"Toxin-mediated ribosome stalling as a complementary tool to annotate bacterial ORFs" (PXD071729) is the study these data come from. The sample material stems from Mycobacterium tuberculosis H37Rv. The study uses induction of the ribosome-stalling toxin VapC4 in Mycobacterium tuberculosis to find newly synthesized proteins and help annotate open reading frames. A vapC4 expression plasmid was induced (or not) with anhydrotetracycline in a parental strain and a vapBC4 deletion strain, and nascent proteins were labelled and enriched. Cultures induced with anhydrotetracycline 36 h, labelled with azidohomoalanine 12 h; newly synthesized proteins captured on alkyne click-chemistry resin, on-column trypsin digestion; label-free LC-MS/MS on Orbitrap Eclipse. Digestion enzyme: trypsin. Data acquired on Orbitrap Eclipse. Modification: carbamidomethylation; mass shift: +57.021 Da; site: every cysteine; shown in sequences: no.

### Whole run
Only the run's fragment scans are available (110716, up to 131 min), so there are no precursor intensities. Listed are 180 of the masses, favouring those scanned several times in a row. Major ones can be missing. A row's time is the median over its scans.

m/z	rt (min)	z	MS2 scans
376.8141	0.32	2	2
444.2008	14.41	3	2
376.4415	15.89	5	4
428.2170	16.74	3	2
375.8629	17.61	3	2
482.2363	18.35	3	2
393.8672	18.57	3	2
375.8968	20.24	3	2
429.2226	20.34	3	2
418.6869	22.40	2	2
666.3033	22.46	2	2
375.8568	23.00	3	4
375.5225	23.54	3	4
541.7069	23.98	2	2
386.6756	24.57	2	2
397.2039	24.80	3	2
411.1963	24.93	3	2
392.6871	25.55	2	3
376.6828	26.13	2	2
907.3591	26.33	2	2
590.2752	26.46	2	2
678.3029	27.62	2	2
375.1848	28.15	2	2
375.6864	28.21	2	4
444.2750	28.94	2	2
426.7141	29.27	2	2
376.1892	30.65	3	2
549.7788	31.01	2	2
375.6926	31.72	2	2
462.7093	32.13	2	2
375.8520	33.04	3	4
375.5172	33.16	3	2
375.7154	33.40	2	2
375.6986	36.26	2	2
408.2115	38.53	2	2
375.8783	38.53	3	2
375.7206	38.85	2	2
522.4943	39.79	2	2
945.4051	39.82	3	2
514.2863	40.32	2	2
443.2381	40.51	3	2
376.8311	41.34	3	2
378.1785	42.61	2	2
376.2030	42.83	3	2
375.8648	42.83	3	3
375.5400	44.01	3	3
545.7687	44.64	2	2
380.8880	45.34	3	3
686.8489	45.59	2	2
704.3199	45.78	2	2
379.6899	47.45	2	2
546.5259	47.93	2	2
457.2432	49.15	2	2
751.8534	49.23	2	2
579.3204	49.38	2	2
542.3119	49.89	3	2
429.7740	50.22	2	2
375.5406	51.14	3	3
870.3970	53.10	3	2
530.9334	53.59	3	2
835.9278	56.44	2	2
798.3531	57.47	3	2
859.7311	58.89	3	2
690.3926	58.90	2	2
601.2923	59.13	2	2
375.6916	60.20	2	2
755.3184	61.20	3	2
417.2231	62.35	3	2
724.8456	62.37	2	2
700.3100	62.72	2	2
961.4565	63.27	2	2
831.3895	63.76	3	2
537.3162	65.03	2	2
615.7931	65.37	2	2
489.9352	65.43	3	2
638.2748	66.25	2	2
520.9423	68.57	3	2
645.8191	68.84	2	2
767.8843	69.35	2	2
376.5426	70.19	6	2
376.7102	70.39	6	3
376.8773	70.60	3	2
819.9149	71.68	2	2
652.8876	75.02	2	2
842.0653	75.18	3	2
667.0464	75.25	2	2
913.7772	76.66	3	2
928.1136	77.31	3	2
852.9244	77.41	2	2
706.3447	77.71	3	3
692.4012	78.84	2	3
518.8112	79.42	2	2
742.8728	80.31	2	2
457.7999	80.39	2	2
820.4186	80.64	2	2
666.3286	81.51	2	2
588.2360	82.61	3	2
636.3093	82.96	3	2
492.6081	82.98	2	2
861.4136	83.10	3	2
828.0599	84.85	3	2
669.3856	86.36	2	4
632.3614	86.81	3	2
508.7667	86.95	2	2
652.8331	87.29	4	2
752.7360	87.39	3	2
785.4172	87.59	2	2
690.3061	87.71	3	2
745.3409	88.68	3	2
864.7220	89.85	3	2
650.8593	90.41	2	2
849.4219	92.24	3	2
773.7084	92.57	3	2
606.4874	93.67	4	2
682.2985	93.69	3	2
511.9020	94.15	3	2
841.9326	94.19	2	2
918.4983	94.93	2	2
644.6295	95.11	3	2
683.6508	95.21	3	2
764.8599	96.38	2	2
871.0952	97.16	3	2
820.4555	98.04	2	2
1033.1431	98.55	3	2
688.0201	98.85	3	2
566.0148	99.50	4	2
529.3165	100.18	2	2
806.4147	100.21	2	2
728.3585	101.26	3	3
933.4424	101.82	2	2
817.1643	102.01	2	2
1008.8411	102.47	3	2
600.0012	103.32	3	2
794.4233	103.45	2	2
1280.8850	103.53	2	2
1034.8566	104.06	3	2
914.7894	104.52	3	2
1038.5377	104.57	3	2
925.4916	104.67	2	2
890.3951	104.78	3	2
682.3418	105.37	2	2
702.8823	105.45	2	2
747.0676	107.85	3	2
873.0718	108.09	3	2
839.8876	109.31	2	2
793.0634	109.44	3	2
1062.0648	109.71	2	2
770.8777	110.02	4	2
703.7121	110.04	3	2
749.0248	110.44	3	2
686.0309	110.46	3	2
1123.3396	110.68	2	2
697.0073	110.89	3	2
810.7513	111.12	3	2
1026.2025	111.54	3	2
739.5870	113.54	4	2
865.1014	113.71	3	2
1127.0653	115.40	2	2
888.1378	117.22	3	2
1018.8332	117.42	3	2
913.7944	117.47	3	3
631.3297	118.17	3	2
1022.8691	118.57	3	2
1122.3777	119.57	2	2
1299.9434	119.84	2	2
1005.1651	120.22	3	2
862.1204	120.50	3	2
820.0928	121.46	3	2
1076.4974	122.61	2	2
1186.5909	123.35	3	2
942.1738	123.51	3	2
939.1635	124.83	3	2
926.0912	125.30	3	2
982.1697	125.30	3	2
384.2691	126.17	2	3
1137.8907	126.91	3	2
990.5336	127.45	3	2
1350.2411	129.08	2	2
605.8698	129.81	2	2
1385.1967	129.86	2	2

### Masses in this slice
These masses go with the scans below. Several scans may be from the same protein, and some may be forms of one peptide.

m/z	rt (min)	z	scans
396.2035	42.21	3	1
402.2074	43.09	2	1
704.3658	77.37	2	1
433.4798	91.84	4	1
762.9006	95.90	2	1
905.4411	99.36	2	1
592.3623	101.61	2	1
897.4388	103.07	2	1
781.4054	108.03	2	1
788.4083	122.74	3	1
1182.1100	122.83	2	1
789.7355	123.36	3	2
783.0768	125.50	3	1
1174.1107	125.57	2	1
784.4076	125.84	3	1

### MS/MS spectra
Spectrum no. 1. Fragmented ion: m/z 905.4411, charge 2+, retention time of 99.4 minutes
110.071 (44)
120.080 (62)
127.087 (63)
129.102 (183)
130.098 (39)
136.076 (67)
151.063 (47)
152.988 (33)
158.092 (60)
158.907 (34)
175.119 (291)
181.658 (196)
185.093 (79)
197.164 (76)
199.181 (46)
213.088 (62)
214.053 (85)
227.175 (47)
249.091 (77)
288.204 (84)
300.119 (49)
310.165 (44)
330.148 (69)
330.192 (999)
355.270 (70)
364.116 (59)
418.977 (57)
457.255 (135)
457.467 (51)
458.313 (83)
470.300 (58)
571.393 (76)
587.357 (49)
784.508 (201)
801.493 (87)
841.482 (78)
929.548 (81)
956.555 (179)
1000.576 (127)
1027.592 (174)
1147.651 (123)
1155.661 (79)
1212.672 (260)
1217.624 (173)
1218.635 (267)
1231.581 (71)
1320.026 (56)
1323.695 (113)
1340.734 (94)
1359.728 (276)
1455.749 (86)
Identified fragments:
| m/z | ion |
|---|---|
| 175.12 | y1+ +R |
| 288.20 | y2+ +I |
| 458.31 | y4+ +VA |
| 587.36 | y5+ +E |
| 801.49 | y7+ +TI |
| 929.55 | y8+ +Q |
| 1000.58 | y9+ +A |
| 1147.65 | y10+ +F |
| 1359.73 | y12+ +PD |
| 249.09 | b2+ +TM[Oxidation] |
| 364.12 | b3+ +D |
| 158.09 | y1-NH3+ |
| 185.09 | b2-CH4SO+ |
| 300.12 | b3-CH4SO+ |
| 120.08 | imm(F) |
Likeliest peptide: TM[Oxidation]DSPDFAQTIEVAIR
Reliability: 99%
Source protein: Ribonucleoside-diphosphate reductase subunit alpha (nrdE, P9WH75)
Probably mixed in: KLLDQGQAGDNVGLLLR [z=2] - b3+ 355.27, b4+ 470.30, y5+ 571.39, y7+ 784.51, y9+ 956.56, y10+ 1027.59, y12+ 1212.67, y13+ 1340.73, y14+ 1455.75

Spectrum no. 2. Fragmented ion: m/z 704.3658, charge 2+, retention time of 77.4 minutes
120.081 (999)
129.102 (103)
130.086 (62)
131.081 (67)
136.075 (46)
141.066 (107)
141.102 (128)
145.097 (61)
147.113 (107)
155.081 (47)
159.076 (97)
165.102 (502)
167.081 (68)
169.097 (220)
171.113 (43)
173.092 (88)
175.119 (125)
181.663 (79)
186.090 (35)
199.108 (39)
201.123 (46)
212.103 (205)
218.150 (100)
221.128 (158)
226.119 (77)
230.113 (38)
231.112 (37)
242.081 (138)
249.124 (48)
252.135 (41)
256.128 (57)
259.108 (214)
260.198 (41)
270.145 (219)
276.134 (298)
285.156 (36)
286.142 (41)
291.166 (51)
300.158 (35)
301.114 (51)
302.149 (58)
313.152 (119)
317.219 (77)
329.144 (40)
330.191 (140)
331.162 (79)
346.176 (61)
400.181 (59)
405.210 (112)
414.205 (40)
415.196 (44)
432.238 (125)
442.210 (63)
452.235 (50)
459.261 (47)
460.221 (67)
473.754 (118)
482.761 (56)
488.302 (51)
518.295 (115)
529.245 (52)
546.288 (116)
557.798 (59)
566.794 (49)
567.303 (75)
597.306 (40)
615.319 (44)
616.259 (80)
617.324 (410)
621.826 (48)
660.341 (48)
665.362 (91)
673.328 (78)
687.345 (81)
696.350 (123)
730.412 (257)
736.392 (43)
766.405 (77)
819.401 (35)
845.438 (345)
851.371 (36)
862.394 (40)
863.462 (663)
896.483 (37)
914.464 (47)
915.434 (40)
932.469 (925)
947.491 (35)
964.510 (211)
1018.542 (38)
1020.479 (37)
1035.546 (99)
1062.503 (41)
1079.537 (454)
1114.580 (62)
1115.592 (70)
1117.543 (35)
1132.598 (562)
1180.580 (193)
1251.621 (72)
Identified fragments:
| m/z | ion |
|---|---|
| 147.11 | y1+ +K |
| 291.17 | y3+ +SG |
| 405.21 | y4+ +N |
| 518.30 | y5+ +L |
| 665.36 | y6+ +F |
| 766.41 | y7+ +T |
| 863.46 | y8+ +P |
| 432.24 | y8++ |
| 964.51 | y9+ +T |
| 482.76 | y9++ |
| 1035.55 | y10+ +A |
| 1132.60 | y11+ +P |
| 276.13 | b2+ +FQ |
| 129.10 | y1-H2O+ |
| 130.09 | y1-NH3+ |
| 947.49 | y9-NH3+ |
| 473.75 | y9-H2O++ |
| 1114.58 | y11-H2O+ |
| 557.80 | y11-H2O++ |
| 621.83 | y12-H2O++ |
| 259.11 | b2-NH3+ |
| 252.14 | internal-PAT-H2O |
| 270.15 | internal-PAT |
| 300.16 | internal-TPT |
| 346.18 | internal-PTF |
| 459.26 | internal-PTFL |
| 120.08 | imm(F) |
| 1115.59 | y11-H2O+ isotope |
Likeliest peptide: FQPATPTFLNSGK
Reliability: 99%
Source protein: Ribonucleoside-diphosphate reductase subunit alpha (nrdE, P9WH75)
Probably mixed in: GTATFSDIANDVAK [z=2] - b2+ 159.08, y2+ 218.15, b3+ 230.11, y3+ 317.22, b4+ 331.16, y5+ 546.29, y6+ 617.32, y7+ 730.41, y8+ 845.44, y9+ 932.47, y10+ 1079.54, y11+ 1180.58, y12+ 1251.62

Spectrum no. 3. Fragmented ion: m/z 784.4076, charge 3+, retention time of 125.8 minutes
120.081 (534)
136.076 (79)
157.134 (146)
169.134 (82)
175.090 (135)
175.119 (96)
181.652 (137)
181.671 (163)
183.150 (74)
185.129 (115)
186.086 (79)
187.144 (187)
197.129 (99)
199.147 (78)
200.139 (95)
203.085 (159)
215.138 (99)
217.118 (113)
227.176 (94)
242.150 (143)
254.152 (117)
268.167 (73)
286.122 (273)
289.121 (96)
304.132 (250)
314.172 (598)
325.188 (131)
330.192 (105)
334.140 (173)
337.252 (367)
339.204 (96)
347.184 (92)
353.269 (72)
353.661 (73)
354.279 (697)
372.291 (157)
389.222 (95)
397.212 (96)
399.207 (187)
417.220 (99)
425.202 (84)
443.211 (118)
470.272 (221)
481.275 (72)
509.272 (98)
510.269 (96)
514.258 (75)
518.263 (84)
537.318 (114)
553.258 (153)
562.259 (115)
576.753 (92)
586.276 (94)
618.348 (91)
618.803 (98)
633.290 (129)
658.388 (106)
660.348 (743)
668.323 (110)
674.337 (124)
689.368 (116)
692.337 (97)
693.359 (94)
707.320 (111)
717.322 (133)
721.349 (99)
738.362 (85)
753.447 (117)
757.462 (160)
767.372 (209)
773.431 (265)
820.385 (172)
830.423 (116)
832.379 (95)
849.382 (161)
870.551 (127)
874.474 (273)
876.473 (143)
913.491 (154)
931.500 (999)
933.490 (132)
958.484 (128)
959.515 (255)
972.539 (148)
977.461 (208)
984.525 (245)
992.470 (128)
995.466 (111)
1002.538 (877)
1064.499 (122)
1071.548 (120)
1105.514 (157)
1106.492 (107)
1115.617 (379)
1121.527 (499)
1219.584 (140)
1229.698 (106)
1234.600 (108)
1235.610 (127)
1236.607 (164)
Identified fragments:
| m/z | ion |
|---|---|
| 217.12 | y2+ +PT |
| 314.17 | y3+ +P |
| 470.27 | y4+ +R |
| 660.35 | y5+ +W[Trp->Kynurenin] |
| 773.43 | y6+ +L |
| 874.47 | y7+ +T |
| 931.50 | y8+ +G |
| 1002.54 | y9+ +A |
| 1115.62 | y10+ +L |
| 203.09 | b2+ +MA |
| 304.13 | b3+ +T |
| 417.22 | b4+ +I |
| 518.26 | b5+ +T |
| 633.29 | b6+ +D |
| 1236.61 | b11+ |
| 913.49 | y8-H2O+ |
| 984.53 | y9-H2O+ |
| 286.12 | b3-H2O+ |
| 399.21 | b4-H2O+ |
| 849.38 | b8-H2O+ |
| 1105.51 | b10-H2O+ |
| 1106.49 | b10-NH3+ |
| 1219.58 | b11-NH3+ |
| 175.09 | a2+ |
| 389.22 | a4+ |
| 157.13 | internal-LA-CO |
| 185.13 | internal-LA |
| 187.14 | internal-TI-CO |
| 197.13 | internal-TI-H2O |
| 215.14 | internal-TI |
| 227.18 | internal-LL |
| 242.15 | internal-QL |
| 347.18 | internal-W[Trp->Kynurenin]R |
| 120.08 | imm(F) |
Likeliest peptide: MATITDSFQQLLAGTLW[Trp->Kynurenin]RPPT
Reliability: 90%
Source protein: Probable transcriptional regulatory protein (Possibly TetR-family) (Rv0144, P96821)

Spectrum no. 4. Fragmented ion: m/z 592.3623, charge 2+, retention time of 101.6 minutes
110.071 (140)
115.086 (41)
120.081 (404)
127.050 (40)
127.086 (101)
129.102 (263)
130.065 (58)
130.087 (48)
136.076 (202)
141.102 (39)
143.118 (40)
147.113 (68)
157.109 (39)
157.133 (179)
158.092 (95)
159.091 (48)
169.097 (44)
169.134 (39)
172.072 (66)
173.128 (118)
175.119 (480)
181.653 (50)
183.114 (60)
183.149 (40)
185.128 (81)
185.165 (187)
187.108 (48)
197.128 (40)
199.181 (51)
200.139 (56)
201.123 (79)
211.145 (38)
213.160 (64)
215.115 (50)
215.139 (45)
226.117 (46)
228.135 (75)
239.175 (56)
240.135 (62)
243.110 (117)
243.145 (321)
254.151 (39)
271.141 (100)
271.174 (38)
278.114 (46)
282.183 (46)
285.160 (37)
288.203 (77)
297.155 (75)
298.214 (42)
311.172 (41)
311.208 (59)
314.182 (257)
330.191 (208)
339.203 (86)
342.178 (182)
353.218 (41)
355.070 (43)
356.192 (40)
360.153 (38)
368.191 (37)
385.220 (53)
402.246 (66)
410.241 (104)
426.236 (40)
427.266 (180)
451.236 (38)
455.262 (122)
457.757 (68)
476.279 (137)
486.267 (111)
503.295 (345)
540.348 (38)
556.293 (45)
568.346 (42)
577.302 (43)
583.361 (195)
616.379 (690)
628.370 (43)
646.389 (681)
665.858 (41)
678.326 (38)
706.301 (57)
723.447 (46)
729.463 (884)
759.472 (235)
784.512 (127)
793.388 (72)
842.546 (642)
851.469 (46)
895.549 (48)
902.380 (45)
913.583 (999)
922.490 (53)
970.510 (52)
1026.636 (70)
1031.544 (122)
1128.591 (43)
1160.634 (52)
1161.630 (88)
Identified fragments:
| m/z | ion |
|---|---|
| 175.12 | y1+ +R |
| 288.20 | y2+ +I |
| 402.25 | y3+ +N |
| 503.30 | y4+ +T |
| 616.38 | y5+ +L |
| 729.46 | y6+ +L |
| 842.55 | y7+ +L |
| 913.58 | y8+ +A |
| 172.07 | b3+ +GGG |
| 271.14 | b4+ +V |
| 342.18 | b5+ +A |
| 455.26 | b6+ +L |
| 568.35 | b7+ +L |
| 157.11 | y1-H2O+ |
| 158.09 | y1-NH3+ |
| 271.17 | y2-NH3+ |
| 385.22 | y3-NH3+ |
| 486.27 | y4-NH3+ |
| 243.15 | a4+ |
| 314.18 | a5+ |
| 427.27 | a6+ |
| 540.35 | a7+ |
| 583.36 | parent-H2O++ |
| 157.13 | internal-AL-CO |
| 185.13 | internal-AL |
| 197.13 | internal-LT-H2O |
| 200.14 | internal-NI-CO |
| 215.14 | internal-LT |
| 228.14 | internal-NI |
| 298.21 | internal-ALL |
Likeliest peptide: GGGVALLLTNIR
Reliability: 99%
Source protein: Ribonucleoside-diphosphate reductase subunit alpha (nrdE, P9WH75)

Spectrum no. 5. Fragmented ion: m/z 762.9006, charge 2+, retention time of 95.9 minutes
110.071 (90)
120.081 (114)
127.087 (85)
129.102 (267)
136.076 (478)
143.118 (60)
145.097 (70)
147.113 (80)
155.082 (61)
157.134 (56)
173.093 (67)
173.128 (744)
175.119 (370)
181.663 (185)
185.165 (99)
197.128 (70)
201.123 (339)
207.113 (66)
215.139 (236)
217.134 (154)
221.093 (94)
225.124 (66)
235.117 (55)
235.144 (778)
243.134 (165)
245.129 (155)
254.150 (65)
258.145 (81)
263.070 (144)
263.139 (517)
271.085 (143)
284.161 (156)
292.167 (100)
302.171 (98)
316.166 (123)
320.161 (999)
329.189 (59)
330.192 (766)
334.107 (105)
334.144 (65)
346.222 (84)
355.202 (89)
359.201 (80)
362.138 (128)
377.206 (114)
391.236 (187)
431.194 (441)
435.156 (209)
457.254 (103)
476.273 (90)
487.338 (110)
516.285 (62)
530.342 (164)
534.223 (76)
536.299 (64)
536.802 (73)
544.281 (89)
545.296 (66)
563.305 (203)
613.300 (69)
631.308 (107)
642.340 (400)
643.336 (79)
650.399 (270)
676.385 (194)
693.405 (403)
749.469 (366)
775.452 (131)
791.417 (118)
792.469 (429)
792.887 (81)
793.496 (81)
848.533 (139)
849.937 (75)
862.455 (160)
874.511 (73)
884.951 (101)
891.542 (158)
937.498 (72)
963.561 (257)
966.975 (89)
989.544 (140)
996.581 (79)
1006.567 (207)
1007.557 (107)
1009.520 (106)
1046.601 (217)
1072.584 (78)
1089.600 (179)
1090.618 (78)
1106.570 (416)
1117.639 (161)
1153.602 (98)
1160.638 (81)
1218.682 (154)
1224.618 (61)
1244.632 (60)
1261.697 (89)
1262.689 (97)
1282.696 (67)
Identified fragments:
| m/z | ion |
|---|---|
| 147.11 | y1+ +K |
| 377.21 | y3+ +TE |
| 476.27 | y4+ +V |
| 563.31 | y5+ +S |
| 676.39 | y6+ +I |
| 791.42 | y7+ +D |
| 862.46 | y8+ +A |
| 1009.52 | y9+ +F |
| 1106.57 | y10+ +P |
| 263.14 | b2+ +VY |
| 320.16 | b3+ +G |
| 516.29 | b5+ +VP |
| 129.10 | y1-H2O+ |
| 258.15 | y2-H2O+ |
| 545.30 | y5-H2O+ |
| 245.13 | b2-H2O+ |
| 235.14 | a2+ |
| 292.17 | a3+ |
| 254.15 | internal-GVP |
| 316.17 | internal-PFA |
| 431.19 | internal-PFAD |
| 544.28 | internal-PFADI |
| 631.31 | internal-PFADIS |
| 120.08 | imm(F) |
| 136.08 | imm(Y) |
Likeliest peptide: VYGVPFADISVTEK
Reliability: 99%
Source protein: Ribonucleoside-diphosphate reductase subunit alpha (nrdE, P9WH75)

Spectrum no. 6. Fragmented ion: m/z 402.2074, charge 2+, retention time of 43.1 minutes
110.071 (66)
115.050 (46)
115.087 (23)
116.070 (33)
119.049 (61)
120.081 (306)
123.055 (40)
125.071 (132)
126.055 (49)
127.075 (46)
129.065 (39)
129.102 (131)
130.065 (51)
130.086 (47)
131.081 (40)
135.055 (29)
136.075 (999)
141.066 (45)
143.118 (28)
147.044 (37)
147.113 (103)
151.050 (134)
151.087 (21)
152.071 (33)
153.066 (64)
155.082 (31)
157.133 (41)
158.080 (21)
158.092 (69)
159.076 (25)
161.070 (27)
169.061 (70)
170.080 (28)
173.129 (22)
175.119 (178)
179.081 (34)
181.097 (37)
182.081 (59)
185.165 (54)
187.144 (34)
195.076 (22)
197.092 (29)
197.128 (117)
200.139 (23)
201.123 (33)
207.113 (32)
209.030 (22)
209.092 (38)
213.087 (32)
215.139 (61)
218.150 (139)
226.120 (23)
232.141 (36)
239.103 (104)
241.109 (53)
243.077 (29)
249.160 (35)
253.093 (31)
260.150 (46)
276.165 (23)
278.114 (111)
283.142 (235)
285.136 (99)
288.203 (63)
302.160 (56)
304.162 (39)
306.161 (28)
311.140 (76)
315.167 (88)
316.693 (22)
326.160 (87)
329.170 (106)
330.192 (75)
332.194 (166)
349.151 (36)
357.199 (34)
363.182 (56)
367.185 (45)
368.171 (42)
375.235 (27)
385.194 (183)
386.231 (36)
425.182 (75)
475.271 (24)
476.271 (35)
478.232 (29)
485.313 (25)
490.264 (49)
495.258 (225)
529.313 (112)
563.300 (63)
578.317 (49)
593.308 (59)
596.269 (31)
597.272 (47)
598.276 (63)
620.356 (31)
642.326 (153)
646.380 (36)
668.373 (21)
Identified fragments:
| m/z | ion |
|---|---|
| 175.12 | y1+ +R |
| 232.14 | y2+ +G |
| 363.18 | y3+ +M |
| 476.27 | y4+ +L |
| 158.09 | y1-NH3+ |
| 329.17 | y6-NH3++ |
| 209.09 | b2-H2O+ |
Likeliest peptide: EPTLMGR
Reliability: 90%
Source protein: Probable transcriptional regulatory protein (Possibly TetR-family) (Rv0144, P96821)

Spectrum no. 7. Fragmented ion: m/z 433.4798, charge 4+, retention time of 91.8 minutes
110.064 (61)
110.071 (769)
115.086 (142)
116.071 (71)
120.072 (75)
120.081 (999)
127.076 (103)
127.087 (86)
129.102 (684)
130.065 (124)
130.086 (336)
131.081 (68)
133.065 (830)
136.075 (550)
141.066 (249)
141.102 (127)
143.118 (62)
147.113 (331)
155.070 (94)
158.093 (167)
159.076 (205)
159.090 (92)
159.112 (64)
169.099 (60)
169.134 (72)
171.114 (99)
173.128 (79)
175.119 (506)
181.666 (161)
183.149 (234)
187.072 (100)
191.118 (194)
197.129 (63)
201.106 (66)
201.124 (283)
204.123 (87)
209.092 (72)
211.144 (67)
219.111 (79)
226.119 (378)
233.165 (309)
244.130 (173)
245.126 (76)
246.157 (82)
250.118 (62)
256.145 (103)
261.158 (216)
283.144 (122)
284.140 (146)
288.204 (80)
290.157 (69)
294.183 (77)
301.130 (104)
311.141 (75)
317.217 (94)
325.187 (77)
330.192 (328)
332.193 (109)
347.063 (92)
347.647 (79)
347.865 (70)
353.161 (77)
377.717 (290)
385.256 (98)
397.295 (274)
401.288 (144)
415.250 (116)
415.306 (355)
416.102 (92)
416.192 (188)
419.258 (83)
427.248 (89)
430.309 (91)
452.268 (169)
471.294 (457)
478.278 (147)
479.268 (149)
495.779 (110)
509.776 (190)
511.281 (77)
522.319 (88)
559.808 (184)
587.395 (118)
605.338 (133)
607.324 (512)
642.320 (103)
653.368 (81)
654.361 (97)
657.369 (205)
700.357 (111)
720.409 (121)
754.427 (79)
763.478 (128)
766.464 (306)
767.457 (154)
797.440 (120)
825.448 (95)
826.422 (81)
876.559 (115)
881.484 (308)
Identified fragments:
| m/z | ion |
|---|---|
| 147.11 | y1+ +K |
| 261.16 | y2+ +N |
| 131.08 | y2++ |
| 332.19 | y3+ +A |
| 479.27 | y4+ +F |
| 642.32 | y5+ +Y |
| 187.07 | b2+ +AD |
| 654.36 | b6+ |
| 700.36 | b12++ |
| 129.10 | y1-H2O+ |
| 130.09 | y1-NH3+ |
| 244.13 | y2-NH3+ |
| 159.08 | a2+ |
| 110.07 | imm(H) |
| 120.08 | imm(F) |
| 136.08 | imm(Y) |
Likeliest peptide: ADLTRPAINHYFANK
Reliability: 99%
Source protein: Probable transcriptional regulatory protein (Possibly TetR-family) (Rv0144, P96821)

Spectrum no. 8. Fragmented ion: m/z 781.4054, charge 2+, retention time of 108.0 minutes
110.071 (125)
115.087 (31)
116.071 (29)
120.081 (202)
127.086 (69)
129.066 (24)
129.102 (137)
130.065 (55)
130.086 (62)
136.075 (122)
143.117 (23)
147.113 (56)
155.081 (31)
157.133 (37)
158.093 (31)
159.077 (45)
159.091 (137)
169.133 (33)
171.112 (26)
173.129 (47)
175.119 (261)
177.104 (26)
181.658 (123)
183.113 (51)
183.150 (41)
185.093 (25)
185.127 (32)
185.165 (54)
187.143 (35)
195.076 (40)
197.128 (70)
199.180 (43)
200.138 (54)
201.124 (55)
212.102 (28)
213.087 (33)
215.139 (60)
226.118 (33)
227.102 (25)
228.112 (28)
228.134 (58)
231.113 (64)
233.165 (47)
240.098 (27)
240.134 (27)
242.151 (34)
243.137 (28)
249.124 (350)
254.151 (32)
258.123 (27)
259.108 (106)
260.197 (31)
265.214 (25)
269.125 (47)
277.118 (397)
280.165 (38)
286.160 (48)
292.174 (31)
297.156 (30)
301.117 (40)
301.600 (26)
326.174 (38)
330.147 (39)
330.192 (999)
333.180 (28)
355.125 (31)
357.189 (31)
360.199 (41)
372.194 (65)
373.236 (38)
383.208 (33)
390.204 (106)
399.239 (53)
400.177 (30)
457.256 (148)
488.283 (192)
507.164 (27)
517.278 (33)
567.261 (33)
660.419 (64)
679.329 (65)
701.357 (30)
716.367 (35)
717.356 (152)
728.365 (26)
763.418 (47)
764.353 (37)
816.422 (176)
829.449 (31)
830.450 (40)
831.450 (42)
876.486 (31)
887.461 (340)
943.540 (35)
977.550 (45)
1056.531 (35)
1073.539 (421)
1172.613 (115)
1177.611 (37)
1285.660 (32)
Identified fragments:
| m/z | ion |
|---|---|
| 175.12 | y1+ +R |
| 488.28 | y4+ +AIE |
| 717.36 | y6+ +ND |
| 816.42 | y7+ +V |
| 887.46 | y8+ +A |
| 1073.54 | y9+ +W |
| 1172.61 | y10+ +V |
| 277.12 | b2+ +EF |
| 390.20 | b3+ +L |
| 158.09 | y1-NH3+ |
| 399.24 | y3-H2O+ |
| 259.11 | b2-H2O+ |
| 372.19 | b3-H2O+ |
| 249.12 | a2+ |
| 143.12 | internal-AV-CO |
| 157.13 | internal-AI-CO |
| 171.11 | internal-AV |
| 185.13 | internal-AI |
| 258.12 | internal-WA |
| 301.12 | internal-NDA |
| 120.08 | imm(F) |
| 159.09 | imm(W) |
Likeliest peptide: EFLVWAVNDAIER
Reliability: 99%
Source protein: Probable transcriptional regulatory protein (Possibly TetR-family) (Rv0144, P96821)

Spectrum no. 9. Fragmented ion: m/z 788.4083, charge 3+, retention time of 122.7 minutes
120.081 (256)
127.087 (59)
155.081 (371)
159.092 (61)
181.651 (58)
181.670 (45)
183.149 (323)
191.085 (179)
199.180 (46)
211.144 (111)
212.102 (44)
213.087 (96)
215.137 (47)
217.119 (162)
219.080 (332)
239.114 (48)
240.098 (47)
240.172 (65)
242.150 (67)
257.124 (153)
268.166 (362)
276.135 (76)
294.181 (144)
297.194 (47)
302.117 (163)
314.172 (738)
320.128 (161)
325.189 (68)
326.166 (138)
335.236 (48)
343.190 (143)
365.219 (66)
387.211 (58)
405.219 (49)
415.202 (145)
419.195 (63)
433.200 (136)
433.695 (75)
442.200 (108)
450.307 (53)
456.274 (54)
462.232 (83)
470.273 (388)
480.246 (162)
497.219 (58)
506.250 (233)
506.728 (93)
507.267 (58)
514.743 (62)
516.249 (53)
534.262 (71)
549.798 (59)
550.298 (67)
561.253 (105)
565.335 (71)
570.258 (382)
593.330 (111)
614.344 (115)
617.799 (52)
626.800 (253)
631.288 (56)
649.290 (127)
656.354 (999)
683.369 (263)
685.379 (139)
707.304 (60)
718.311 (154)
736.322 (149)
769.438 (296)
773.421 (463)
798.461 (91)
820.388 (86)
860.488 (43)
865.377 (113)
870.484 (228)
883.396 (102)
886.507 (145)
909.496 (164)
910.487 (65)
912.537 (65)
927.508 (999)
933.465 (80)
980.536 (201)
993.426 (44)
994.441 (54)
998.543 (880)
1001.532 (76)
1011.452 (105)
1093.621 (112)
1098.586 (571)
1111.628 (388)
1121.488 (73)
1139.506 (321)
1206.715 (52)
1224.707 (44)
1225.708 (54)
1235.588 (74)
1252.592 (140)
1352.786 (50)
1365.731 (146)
Compared with scan 3, this peptide measures about 12.00 Da heavier. Recurring here: that scan's y2+, y3+ and y4+.
Identified fragments:
| m/z | ion |
|---|---|
| 217.12 | y2+ +PT |
| 314.17 | y3+ +P |
| 470.27 | y4+ +R |
| 656.35 | y5+ +W |
| 769.44 | y6+ +L |
| 870.48 | y7+ +T |
| 927.51 | y8+ +G |
| 998.54 | y9+ +A |
| 1111.63 | y10+ +L |
| 1224.71 | y11+ +L |
| 219.08 | b2+ +M[Oxidation]A |
| 320.13 | b3+ +T |
| 534.26 | b5+ +IT |
| 649.29 | b6+ +D |
| 736.32 | b7+ +S |
| 883.40 | b8+ +F |
| 1011.45 | b9+ +Q |
| 1139.51 | b10+ +Q |
| 1252.59 | b11+ +L |
| 909.50 | y8-H2O+ |
| 910.49 | y8-NH3+ |
| 980.54 | y9-H2O+ |
| 1093.62 | y10-H2O+ |
| 155.08 | b2-CH4SO+ |
| 302.12 | b3-H2O+ |
| 415.20 | b4-H2O+ |
| 516.25 | b5-H2O+ |
| 718.31 | b7-H2O+ |
| 865.38 | b8-H2O+ |
| 1121.49 | b10-H2O+ |
| 191.09 | a2+ |
| 242.15 | internal-QL |
| 257.12 | internal-QQ |
| 276.14 | internal-FQ |
| 343.19 | internal-WR |
| 456.27 | internal-LWR |
| 120.08 | imm(F) |
| 159.09 | imm(W) |
| 1225.71 | y11+ isotope |
Likeliest peptide: M[Oxidation]ATITDSFQQLLAGTLWRPPT
Reliability: 99%
Source protein: Probable transcriptional regulatory protein (Possibly TetR-family) (Rv0144, P96821)

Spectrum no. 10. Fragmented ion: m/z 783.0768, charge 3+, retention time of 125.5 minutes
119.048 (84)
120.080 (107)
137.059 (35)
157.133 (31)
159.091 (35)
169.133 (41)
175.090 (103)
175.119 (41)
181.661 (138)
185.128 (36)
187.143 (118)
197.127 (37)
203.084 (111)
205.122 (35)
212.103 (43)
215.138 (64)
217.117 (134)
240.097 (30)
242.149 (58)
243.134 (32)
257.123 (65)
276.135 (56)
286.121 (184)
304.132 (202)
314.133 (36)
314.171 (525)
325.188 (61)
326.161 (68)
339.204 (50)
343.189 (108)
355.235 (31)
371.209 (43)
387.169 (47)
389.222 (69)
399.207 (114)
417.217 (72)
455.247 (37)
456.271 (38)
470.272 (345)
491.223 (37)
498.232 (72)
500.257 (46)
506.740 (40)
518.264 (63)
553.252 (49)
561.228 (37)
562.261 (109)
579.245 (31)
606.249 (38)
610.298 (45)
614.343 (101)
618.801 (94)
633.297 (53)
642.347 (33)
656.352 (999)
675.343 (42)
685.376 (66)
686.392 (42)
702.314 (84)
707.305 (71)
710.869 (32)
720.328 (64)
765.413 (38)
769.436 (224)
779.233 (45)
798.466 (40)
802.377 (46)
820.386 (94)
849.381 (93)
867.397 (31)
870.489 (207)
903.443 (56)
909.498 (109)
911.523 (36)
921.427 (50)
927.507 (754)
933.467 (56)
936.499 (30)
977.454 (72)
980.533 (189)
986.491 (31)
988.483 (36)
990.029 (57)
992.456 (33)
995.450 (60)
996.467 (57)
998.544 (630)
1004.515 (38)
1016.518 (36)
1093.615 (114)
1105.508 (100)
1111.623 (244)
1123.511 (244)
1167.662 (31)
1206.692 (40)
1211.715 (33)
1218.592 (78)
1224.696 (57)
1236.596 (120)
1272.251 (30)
Against scan 3, the neutral mass is about 3.99 Da lighter. The peaks in common include that scan's b3+, b4+, b5+, b6+, b11+, y2+, y3+ and y4+. Moved by the same mass: that scan's y5+ to 656.35, y6+ to 769.44, y7+ to 870.49, y8+ to 927.51, y9+ to 998.54.
Identified fragments:
| m/z | ion |
|---|---|
| 217.12 | y2+ +PT |
| 314.17 | y3+ +P |
| 470.27 | y4+ +R |
| 656.35 | y5+ +W |
| 769.44 | y6+ +L |
| 870.49 | y7+ +T |
| 927.51 | y8+ +G |
| 998.54 | y9+ +A |
| 1111.62 | y10+ +L |
| 1224.70 | y11+ +L |
| 203.08 | b2+ +MA |
| 304.13 | b3+ +T |
| 417.22 | b4+ +I |
| 518.26 | b5+ +T |
| 633.30 | b6+ +D |
| 720.33 | b7+ +S |
| 867.40 | b8+ +F |
| 995.45 | b9+ +Q |
| 1123.51 | b10+ +Q |
| 1236.60 | b11+ +L |
| 909.50 | y8-H2O+ |
| 455.25 | y8-H2O++ |
| 980.53 | y9-H2O+ |
| 1093.62 | y10-H2O+ |
| 1206.69 | y11-H2O+ |
| 286.12 | b3-H2O+ |
| 399.21 | b4-H2O+ |
| 500.26 | b5-H2O+ |
| 702.31 | b7-H2O+ |
| 849.38 | b8-H2O+ |
| 1105.51 | b10-H2O+ |
| 1218.59 | b11-H2O+ |
| 175.09 | a2+ |
| 276.14 | a3+ |
| 389.22 | a4+ |
| 157.13 | internal-LA-CO |
| 185.13 | internal-LA |
| 187.14 | internal-TI-CO |
| 197.13 | internal-TI-H2O |
| 215.14 | internal-TI |
| 242.15 | internal-QL |
| 257.12 | internal-QQ |
| 343.19 | internal-WR |
| 355.24 | internal-QLL |
| 456.27 | internal-LWR |
| 491.22 | internal-SFQQ |
| 120.08 | imm(F) |
| 159.09 | imm(W) |
Likeliest peptide: MATITDSFQQLLAGTLWRPPT
Reliability: 99%
Source protein: Probable transcriptional regulatory protein (Possibly TetR-family) (Rv0144, P96821)

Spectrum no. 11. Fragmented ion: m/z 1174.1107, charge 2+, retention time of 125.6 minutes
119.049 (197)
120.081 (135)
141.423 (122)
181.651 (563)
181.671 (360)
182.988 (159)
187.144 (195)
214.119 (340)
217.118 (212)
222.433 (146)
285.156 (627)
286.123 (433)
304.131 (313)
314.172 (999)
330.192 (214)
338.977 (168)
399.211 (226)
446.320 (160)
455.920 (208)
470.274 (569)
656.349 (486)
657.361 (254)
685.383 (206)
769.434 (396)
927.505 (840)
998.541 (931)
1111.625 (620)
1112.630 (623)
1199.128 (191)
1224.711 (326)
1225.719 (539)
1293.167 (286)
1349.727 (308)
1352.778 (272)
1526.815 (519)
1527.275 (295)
Same neutral mass as scan 10, in a different charge state and at about the same time. The peaks in common include that scan's y3+, y4+, y5+, y6+, y8+, y9+, y10+ and y11+.
Identified fragments:
| m/z | ion |
|---|---|
| 217.12 | y2+ +PT |
| 314.17 | y3+ +P |
| 470.27 | y4+ +R |
| 656.35 | y5+ +W |
| 769.43 | y6+ +L |
| 927.51 | y8+ +GT |
| 998.54 | y9+ +A |
| 1111.63 | y10+ +L |
| 1224.71 | y11+ +L |
| 1352.78 | y12+ +Q |
| 304.13 | b3+ +MAT |
| 286.12 | b3-H2O+ |
| 399.21 | b4-H2O+ |
| 120.08 | imm(F) |
| 1112.63 | y10+ isotope |
Likeliest peptide: MATITDSFQQLLAGTLWRPPT
Reliability: 99%
Source protein: Probable transcriptional regulatory protein (Possibly TetR-family) (Rv0144, P96821)

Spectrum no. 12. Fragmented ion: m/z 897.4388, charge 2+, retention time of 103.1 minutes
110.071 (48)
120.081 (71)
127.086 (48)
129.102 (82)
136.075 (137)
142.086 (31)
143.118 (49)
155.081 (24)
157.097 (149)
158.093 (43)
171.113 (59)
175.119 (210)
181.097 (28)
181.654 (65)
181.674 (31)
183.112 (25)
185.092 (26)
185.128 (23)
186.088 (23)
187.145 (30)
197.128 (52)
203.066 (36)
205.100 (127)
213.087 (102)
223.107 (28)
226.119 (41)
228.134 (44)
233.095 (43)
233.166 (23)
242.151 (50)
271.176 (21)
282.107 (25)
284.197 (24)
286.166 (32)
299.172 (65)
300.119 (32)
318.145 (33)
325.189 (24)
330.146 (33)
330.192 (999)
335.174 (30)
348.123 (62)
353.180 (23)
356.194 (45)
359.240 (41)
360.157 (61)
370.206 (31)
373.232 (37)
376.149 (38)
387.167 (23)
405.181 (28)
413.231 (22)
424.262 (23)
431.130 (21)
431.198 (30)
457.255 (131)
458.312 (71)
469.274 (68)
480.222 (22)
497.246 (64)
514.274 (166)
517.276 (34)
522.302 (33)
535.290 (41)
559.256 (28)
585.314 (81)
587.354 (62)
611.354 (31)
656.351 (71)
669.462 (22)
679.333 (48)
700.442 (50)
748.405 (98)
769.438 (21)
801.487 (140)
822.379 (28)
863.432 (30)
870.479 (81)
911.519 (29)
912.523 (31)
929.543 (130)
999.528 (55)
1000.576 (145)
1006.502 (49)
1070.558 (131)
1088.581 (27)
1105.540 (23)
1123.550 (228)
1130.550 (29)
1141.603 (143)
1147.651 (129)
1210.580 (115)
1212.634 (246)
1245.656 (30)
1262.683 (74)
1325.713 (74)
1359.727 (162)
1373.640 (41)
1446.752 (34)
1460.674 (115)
Against scan 1, this peptide measures about 16.00 Da lighter. Shared peaks include that scan's y1+, y4+, y5+, y7+, y8+, y9+, y10+ and y12+.
Identified fragments:
| m/z | ion |
|---|---|
| 175.12 | y1+ +R |
| 359.24 | y3+ +AI |
| 458.31 | y4+ +V |
| 587.35 | y5+ +E |
| 700.44 | y6+ +I |
| 801.49 | y7+ +T |
| 929.54 | y8+ +Q |
| 1000.58 | y9+ +A |
| 1147.65 | y10+ +F |
| 1262.68 | y11+ +D |
| 1359.73 | y12+ +P |
| 1446.75 | y13+ +S |
| 233.10 | b2+ +TM |
| 348.12 | b3+ +D |
| 158.09 | y1-NH3+ |
| 271.18 | y2-NH3+ |
| 911.52 | y8-H2O+ |
| 912.52 | y8-NH3+ |
| 1245.66 | y11-NH3+ |
| 205.10 | a2+ |
| 282.11 | internal-DSP-H2O |
| 300.12 | internal-DSP |
| 360.16 | internal-PDF |
| 559.26 | internal-PDFAQ |
| 120.08 | imm(F) |
Likeliest peptide: TMDSPDFAQTIEVAIR
Reliability: 99%
Source protein: Ribonucleoside-diphosphate reductase subunit alpha (nrdE, P9WH75)
Probably mixed in: AVLNAIAAAETLAAPGANR [z=2] - b2+ 171.11, b3+ 284.20, y5+ 514.27, y6+ 585.31, y7+ 656.35, y8+ 769.44, y9+ 870.48, y10+ 999.53, y11+ 1070.56, y12+ 1141.60, y13+ 1212.63, y14+ 1325.71

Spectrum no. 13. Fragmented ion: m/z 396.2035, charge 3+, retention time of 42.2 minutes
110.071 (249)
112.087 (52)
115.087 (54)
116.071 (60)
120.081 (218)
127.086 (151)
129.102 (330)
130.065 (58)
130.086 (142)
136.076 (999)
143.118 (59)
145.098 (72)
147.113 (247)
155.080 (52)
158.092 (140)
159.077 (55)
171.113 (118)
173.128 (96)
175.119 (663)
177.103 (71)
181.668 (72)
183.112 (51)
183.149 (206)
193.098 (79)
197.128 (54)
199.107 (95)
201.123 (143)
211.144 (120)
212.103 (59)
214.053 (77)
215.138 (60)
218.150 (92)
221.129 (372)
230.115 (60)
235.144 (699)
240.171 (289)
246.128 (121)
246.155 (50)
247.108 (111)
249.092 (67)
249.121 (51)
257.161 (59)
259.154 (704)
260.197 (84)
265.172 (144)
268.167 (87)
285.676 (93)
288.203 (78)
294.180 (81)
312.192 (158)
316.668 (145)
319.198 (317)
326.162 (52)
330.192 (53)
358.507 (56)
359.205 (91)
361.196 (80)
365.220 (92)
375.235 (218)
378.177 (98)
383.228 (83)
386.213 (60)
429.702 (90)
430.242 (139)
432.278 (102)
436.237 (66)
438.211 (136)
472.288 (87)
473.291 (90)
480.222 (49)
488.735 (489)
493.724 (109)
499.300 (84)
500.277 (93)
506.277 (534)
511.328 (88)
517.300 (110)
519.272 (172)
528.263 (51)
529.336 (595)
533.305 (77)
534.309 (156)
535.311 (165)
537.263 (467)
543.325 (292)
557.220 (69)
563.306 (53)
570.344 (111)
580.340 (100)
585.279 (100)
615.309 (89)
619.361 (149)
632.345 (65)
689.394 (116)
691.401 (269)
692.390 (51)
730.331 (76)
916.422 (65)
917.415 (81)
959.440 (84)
Identified fragments:
| m/z | ion |
|---|---|
| 175.12 | y1+ +R |
| 517.30 | y3+ +WR |
| 259.15 | y3++ |
| 316.67 | y4++ +D |
| 438.21 | y6++ +QD |
| 488.74 | y7++ +T |
| 537.26 | y8++ +P |
| 358.51 | y8+++ |
| 211.14 | b2+ +IP |
| 312.19 | b3+ +T |
| 158.09 | y1-NH3+ |
| 500.28 | y3-NH3+ |
| 615.31 | y4-NH3+ |
| 730.33 | y5-NH3+ |
| 429.70 | y6-NH3++ |
| 959.44 | y7-NH3+ |
| 480.22 | y7-NH3++ |
| 294.18 | b3-H2O+ |
| 183.15 | a2+ |
| 557.22 | internal-PTQDD |
| 112.09 | imm(R-NH3) |
Likeliest peptide: IPTQDDWRR
Reliability: 99%
Source protein: Ribonucleoside-diphosphate reductase subunit alpha (nrdE, P9WH75)

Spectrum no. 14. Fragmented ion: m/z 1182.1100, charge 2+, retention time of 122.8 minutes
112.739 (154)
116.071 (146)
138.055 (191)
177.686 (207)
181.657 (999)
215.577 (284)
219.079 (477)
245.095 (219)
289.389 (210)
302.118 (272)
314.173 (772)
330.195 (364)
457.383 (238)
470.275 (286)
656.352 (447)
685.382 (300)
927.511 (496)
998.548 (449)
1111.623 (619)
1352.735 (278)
Same neutral mass as scan 9, at another charge and at about the same time. Shared peaks include scan 9's b2+, y3+, y4+, y5+, y8+, y9+ and y10+.
Identified fragments:
| m/z | ion |
|---|---|
| 314.17 | y3+ +PPT |
| 470.28 | y4+ +R |
| 656.35 | y5+ +W |
| 927.51 | y8+ +GTL |
| 998.55 | y9+ +A |
| 1111.62 | y10+ +L |
| 219.08 | b2+ +M[Oxidation]A |
| 302.12 | b3-H2O+ |
Likeliest peptide: M[Oxidation]ATITDSFQQLLAGTLWRPPT
Reliability: 90%
Source protein: Probable transcriptional regulatory protein (Possibly TetR-family) (Rv0144, P96821)

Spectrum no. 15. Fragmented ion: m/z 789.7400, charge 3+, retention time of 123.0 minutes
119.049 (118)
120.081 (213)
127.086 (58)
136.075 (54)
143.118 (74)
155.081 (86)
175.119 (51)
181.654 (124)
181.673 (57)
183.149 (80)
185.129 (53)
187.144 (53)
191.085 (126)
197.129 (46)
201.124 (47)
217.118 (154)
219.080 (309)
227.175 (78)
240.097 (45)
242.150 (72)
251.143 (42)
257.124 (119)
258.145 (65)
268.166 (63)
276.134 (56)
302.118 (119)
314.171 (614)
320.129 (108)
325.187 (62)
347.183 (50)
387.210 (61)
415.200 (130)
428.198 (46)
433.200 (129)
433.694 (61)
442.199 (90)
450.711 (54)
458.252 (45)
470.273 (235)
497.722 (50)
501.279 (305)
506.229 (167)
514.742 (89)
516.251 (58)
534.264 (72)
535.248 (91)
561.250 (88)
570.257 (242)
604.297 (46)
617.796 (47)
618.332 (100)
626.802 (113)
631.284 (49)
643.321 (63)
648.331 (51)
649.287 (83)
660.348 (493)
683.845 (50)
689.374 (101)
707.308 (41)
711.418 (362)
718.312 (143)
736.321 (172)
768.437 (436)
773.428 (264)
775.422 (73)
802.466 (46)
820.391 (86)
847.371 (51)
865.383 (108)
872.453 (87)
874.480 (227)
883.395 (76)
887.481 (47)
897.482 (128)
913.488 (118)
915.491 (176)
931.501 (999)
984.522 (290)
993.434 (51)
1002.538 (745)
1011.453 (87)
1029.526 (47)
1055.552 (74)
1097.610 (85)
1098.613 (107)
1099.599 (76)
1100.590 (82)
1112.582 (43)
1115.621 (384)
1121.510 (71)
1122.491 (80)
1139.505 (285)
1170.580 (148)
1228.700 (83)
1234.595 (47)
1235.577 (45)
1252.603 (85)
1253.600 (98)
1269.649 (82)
Against scan 14, the neutral mass is about 3.99 Da heavier. Recurring here: scan 14's b2+, y3+ and y4+. Moved by the same mass: scan 14's y5+ to 660.35, y8+ to 931.50, y9+ to 1002.54, y10+ to 1115.62.
Identified fragments:
| m/z | ion |
|---|---|
| 217.12 | y2+ +PT |
| 314.17 | y3+ +P |
| 470.27 | y4+ +R |
| 660.35 | y5+ +W[Trp->Kynurenin] |
| 773.43 | y6+ +L |
| 874.48 | y7+ +T |
| 931.50 | y8+ +G |
| 1002.54 | y9+ +A |
| 1115.62 | y10+ +L |
| 1228.70 | y11+ +L |
| 219.08 | b2+ +M[Oxidation]A |
| 320.13 | b3+ +T |
| 534.26 | b5+ +IT |
| 649.29 | b6+ +D |
| 736.32 | b7+ +S |
| 883.40 | b8+ +F |
| 1011.45 | b9+ +Q |
| 1139.51 | b10+ +Q |
| 643.32 | y5-NH3+ |
| 913.49 | y8-H2O+ |
| 984.52 | y9-H2O+ |
| 1097.61 | y10-H2O+ |
| 155.08 | b2-CH4SO+ |
| 302.12 | b3-H2O+ |
| 415.20 | b4-H2O+ |
| 516.25 | b5-H2O+ |
| 718.31 | b7-H2O+ |
| 865.38 | b8-H2O+ |
| 993.43 | b9-H2O+ |
| 191.09 | a2+ |
| 185.13 | internal-LA |
| 227.18 | internal-LL |
| 242.15 | internal-QL |
| 257.12 | internal-QQ |
| 276.13 | internal-FQ |
| 347.18 | internal-W[Trp->Kynurenin]R |
| 120.08 | imm(F) |
| 1098.61 | y10-H2O+ isotope |
Likeliest peptide: M[Oxidation]ATITDSFQQLLAGTLW[Trp->Kynurenin]RPPT
Reliability: 90%
Source protein: Probable transcriptional regulatory protein (Possibly TetR-family) (Rv0144, P96821)

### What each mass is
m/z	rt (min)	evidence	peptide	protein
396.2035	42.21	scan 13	IPTQDDWRR	nrdE
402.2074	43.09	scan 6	EPTLMGR	Probable transcriptional regulatory protein (Possibly TetR-family) (P96821)
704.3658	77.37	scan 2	FQPATPTFLNSGK	nrdE
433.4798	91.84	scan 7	ADLTRPAINHYFANK	Probable transcriptional regulatory protein (Possibly TetR-family) (P96821)
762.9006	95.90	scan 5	VYGVPFADISVTEK	nrdE
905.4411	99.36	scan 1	TM[Oxidation]DSPDFAQTIEVAIR	nrdE
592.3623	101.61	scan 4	GGGVALLLTNIR	nrdE
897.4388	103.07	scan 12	TMDSPDFAQTIEVAIR	nrdE
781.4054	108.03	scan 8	EFLVWAVNDAIER	Probable transcriptional regulatory protein (Possibly TetR-family) (P96821)
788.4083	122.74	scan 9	M[Oxidation]ATITDSFQQLLAGTLWRPPT	Probable transcriptional regulatory protein (Possibly TetR-family) (P96821)
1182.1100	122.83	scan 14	M[Oxidation]ATITDSFQQLLAGTLWRPPT	Probable transcriptional regulatory protein (Possibly TetR-family) (P96821)
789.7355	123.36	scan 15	M[Oxidation]ATITDSFQQLLAGTLW[Trp->Kynurenin]RPPT	Probable transcriptional regulatory protein (Possibly TetR-family) (P96821)
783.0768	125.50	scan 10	MATITDSFQQLLAGTLWRPPT	Probable transcriptional regulatory protein (Possibly TetR-family) (P96821)
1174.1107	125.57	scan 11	MATITDSFQQLLAGTLWRPPT	Probable transcriptional regulatory protein (Possibly TetR-family) (P96821)
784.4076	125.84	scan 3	MATITDSFQQLLAGTLW[Trp->Kynurenin]RPPT	Probable transcriptional regulatory protein (Possibly TetR-family) (P96821)

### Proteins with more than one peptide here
- Scans 1, 2, 4, 5, 12 and 13: 5 peptides of Ribonucleoside-diphosphate reductase subunit alpha (nrdE, P9WH75). These scans cover residues 168-180, 215-226, 328-341, 436-451 and 571-579 of its 725 residues.
- Scans 3, 6, 7, 8, 9, 10, 11, 14 and 15: 4 peptides of Probable transcriptional regulatory protein (Possibly TetR-family) (Rv0144, P96821). These scans cover residues 118-132, 158-164, 212-224 and 260-280 of its 280 residues.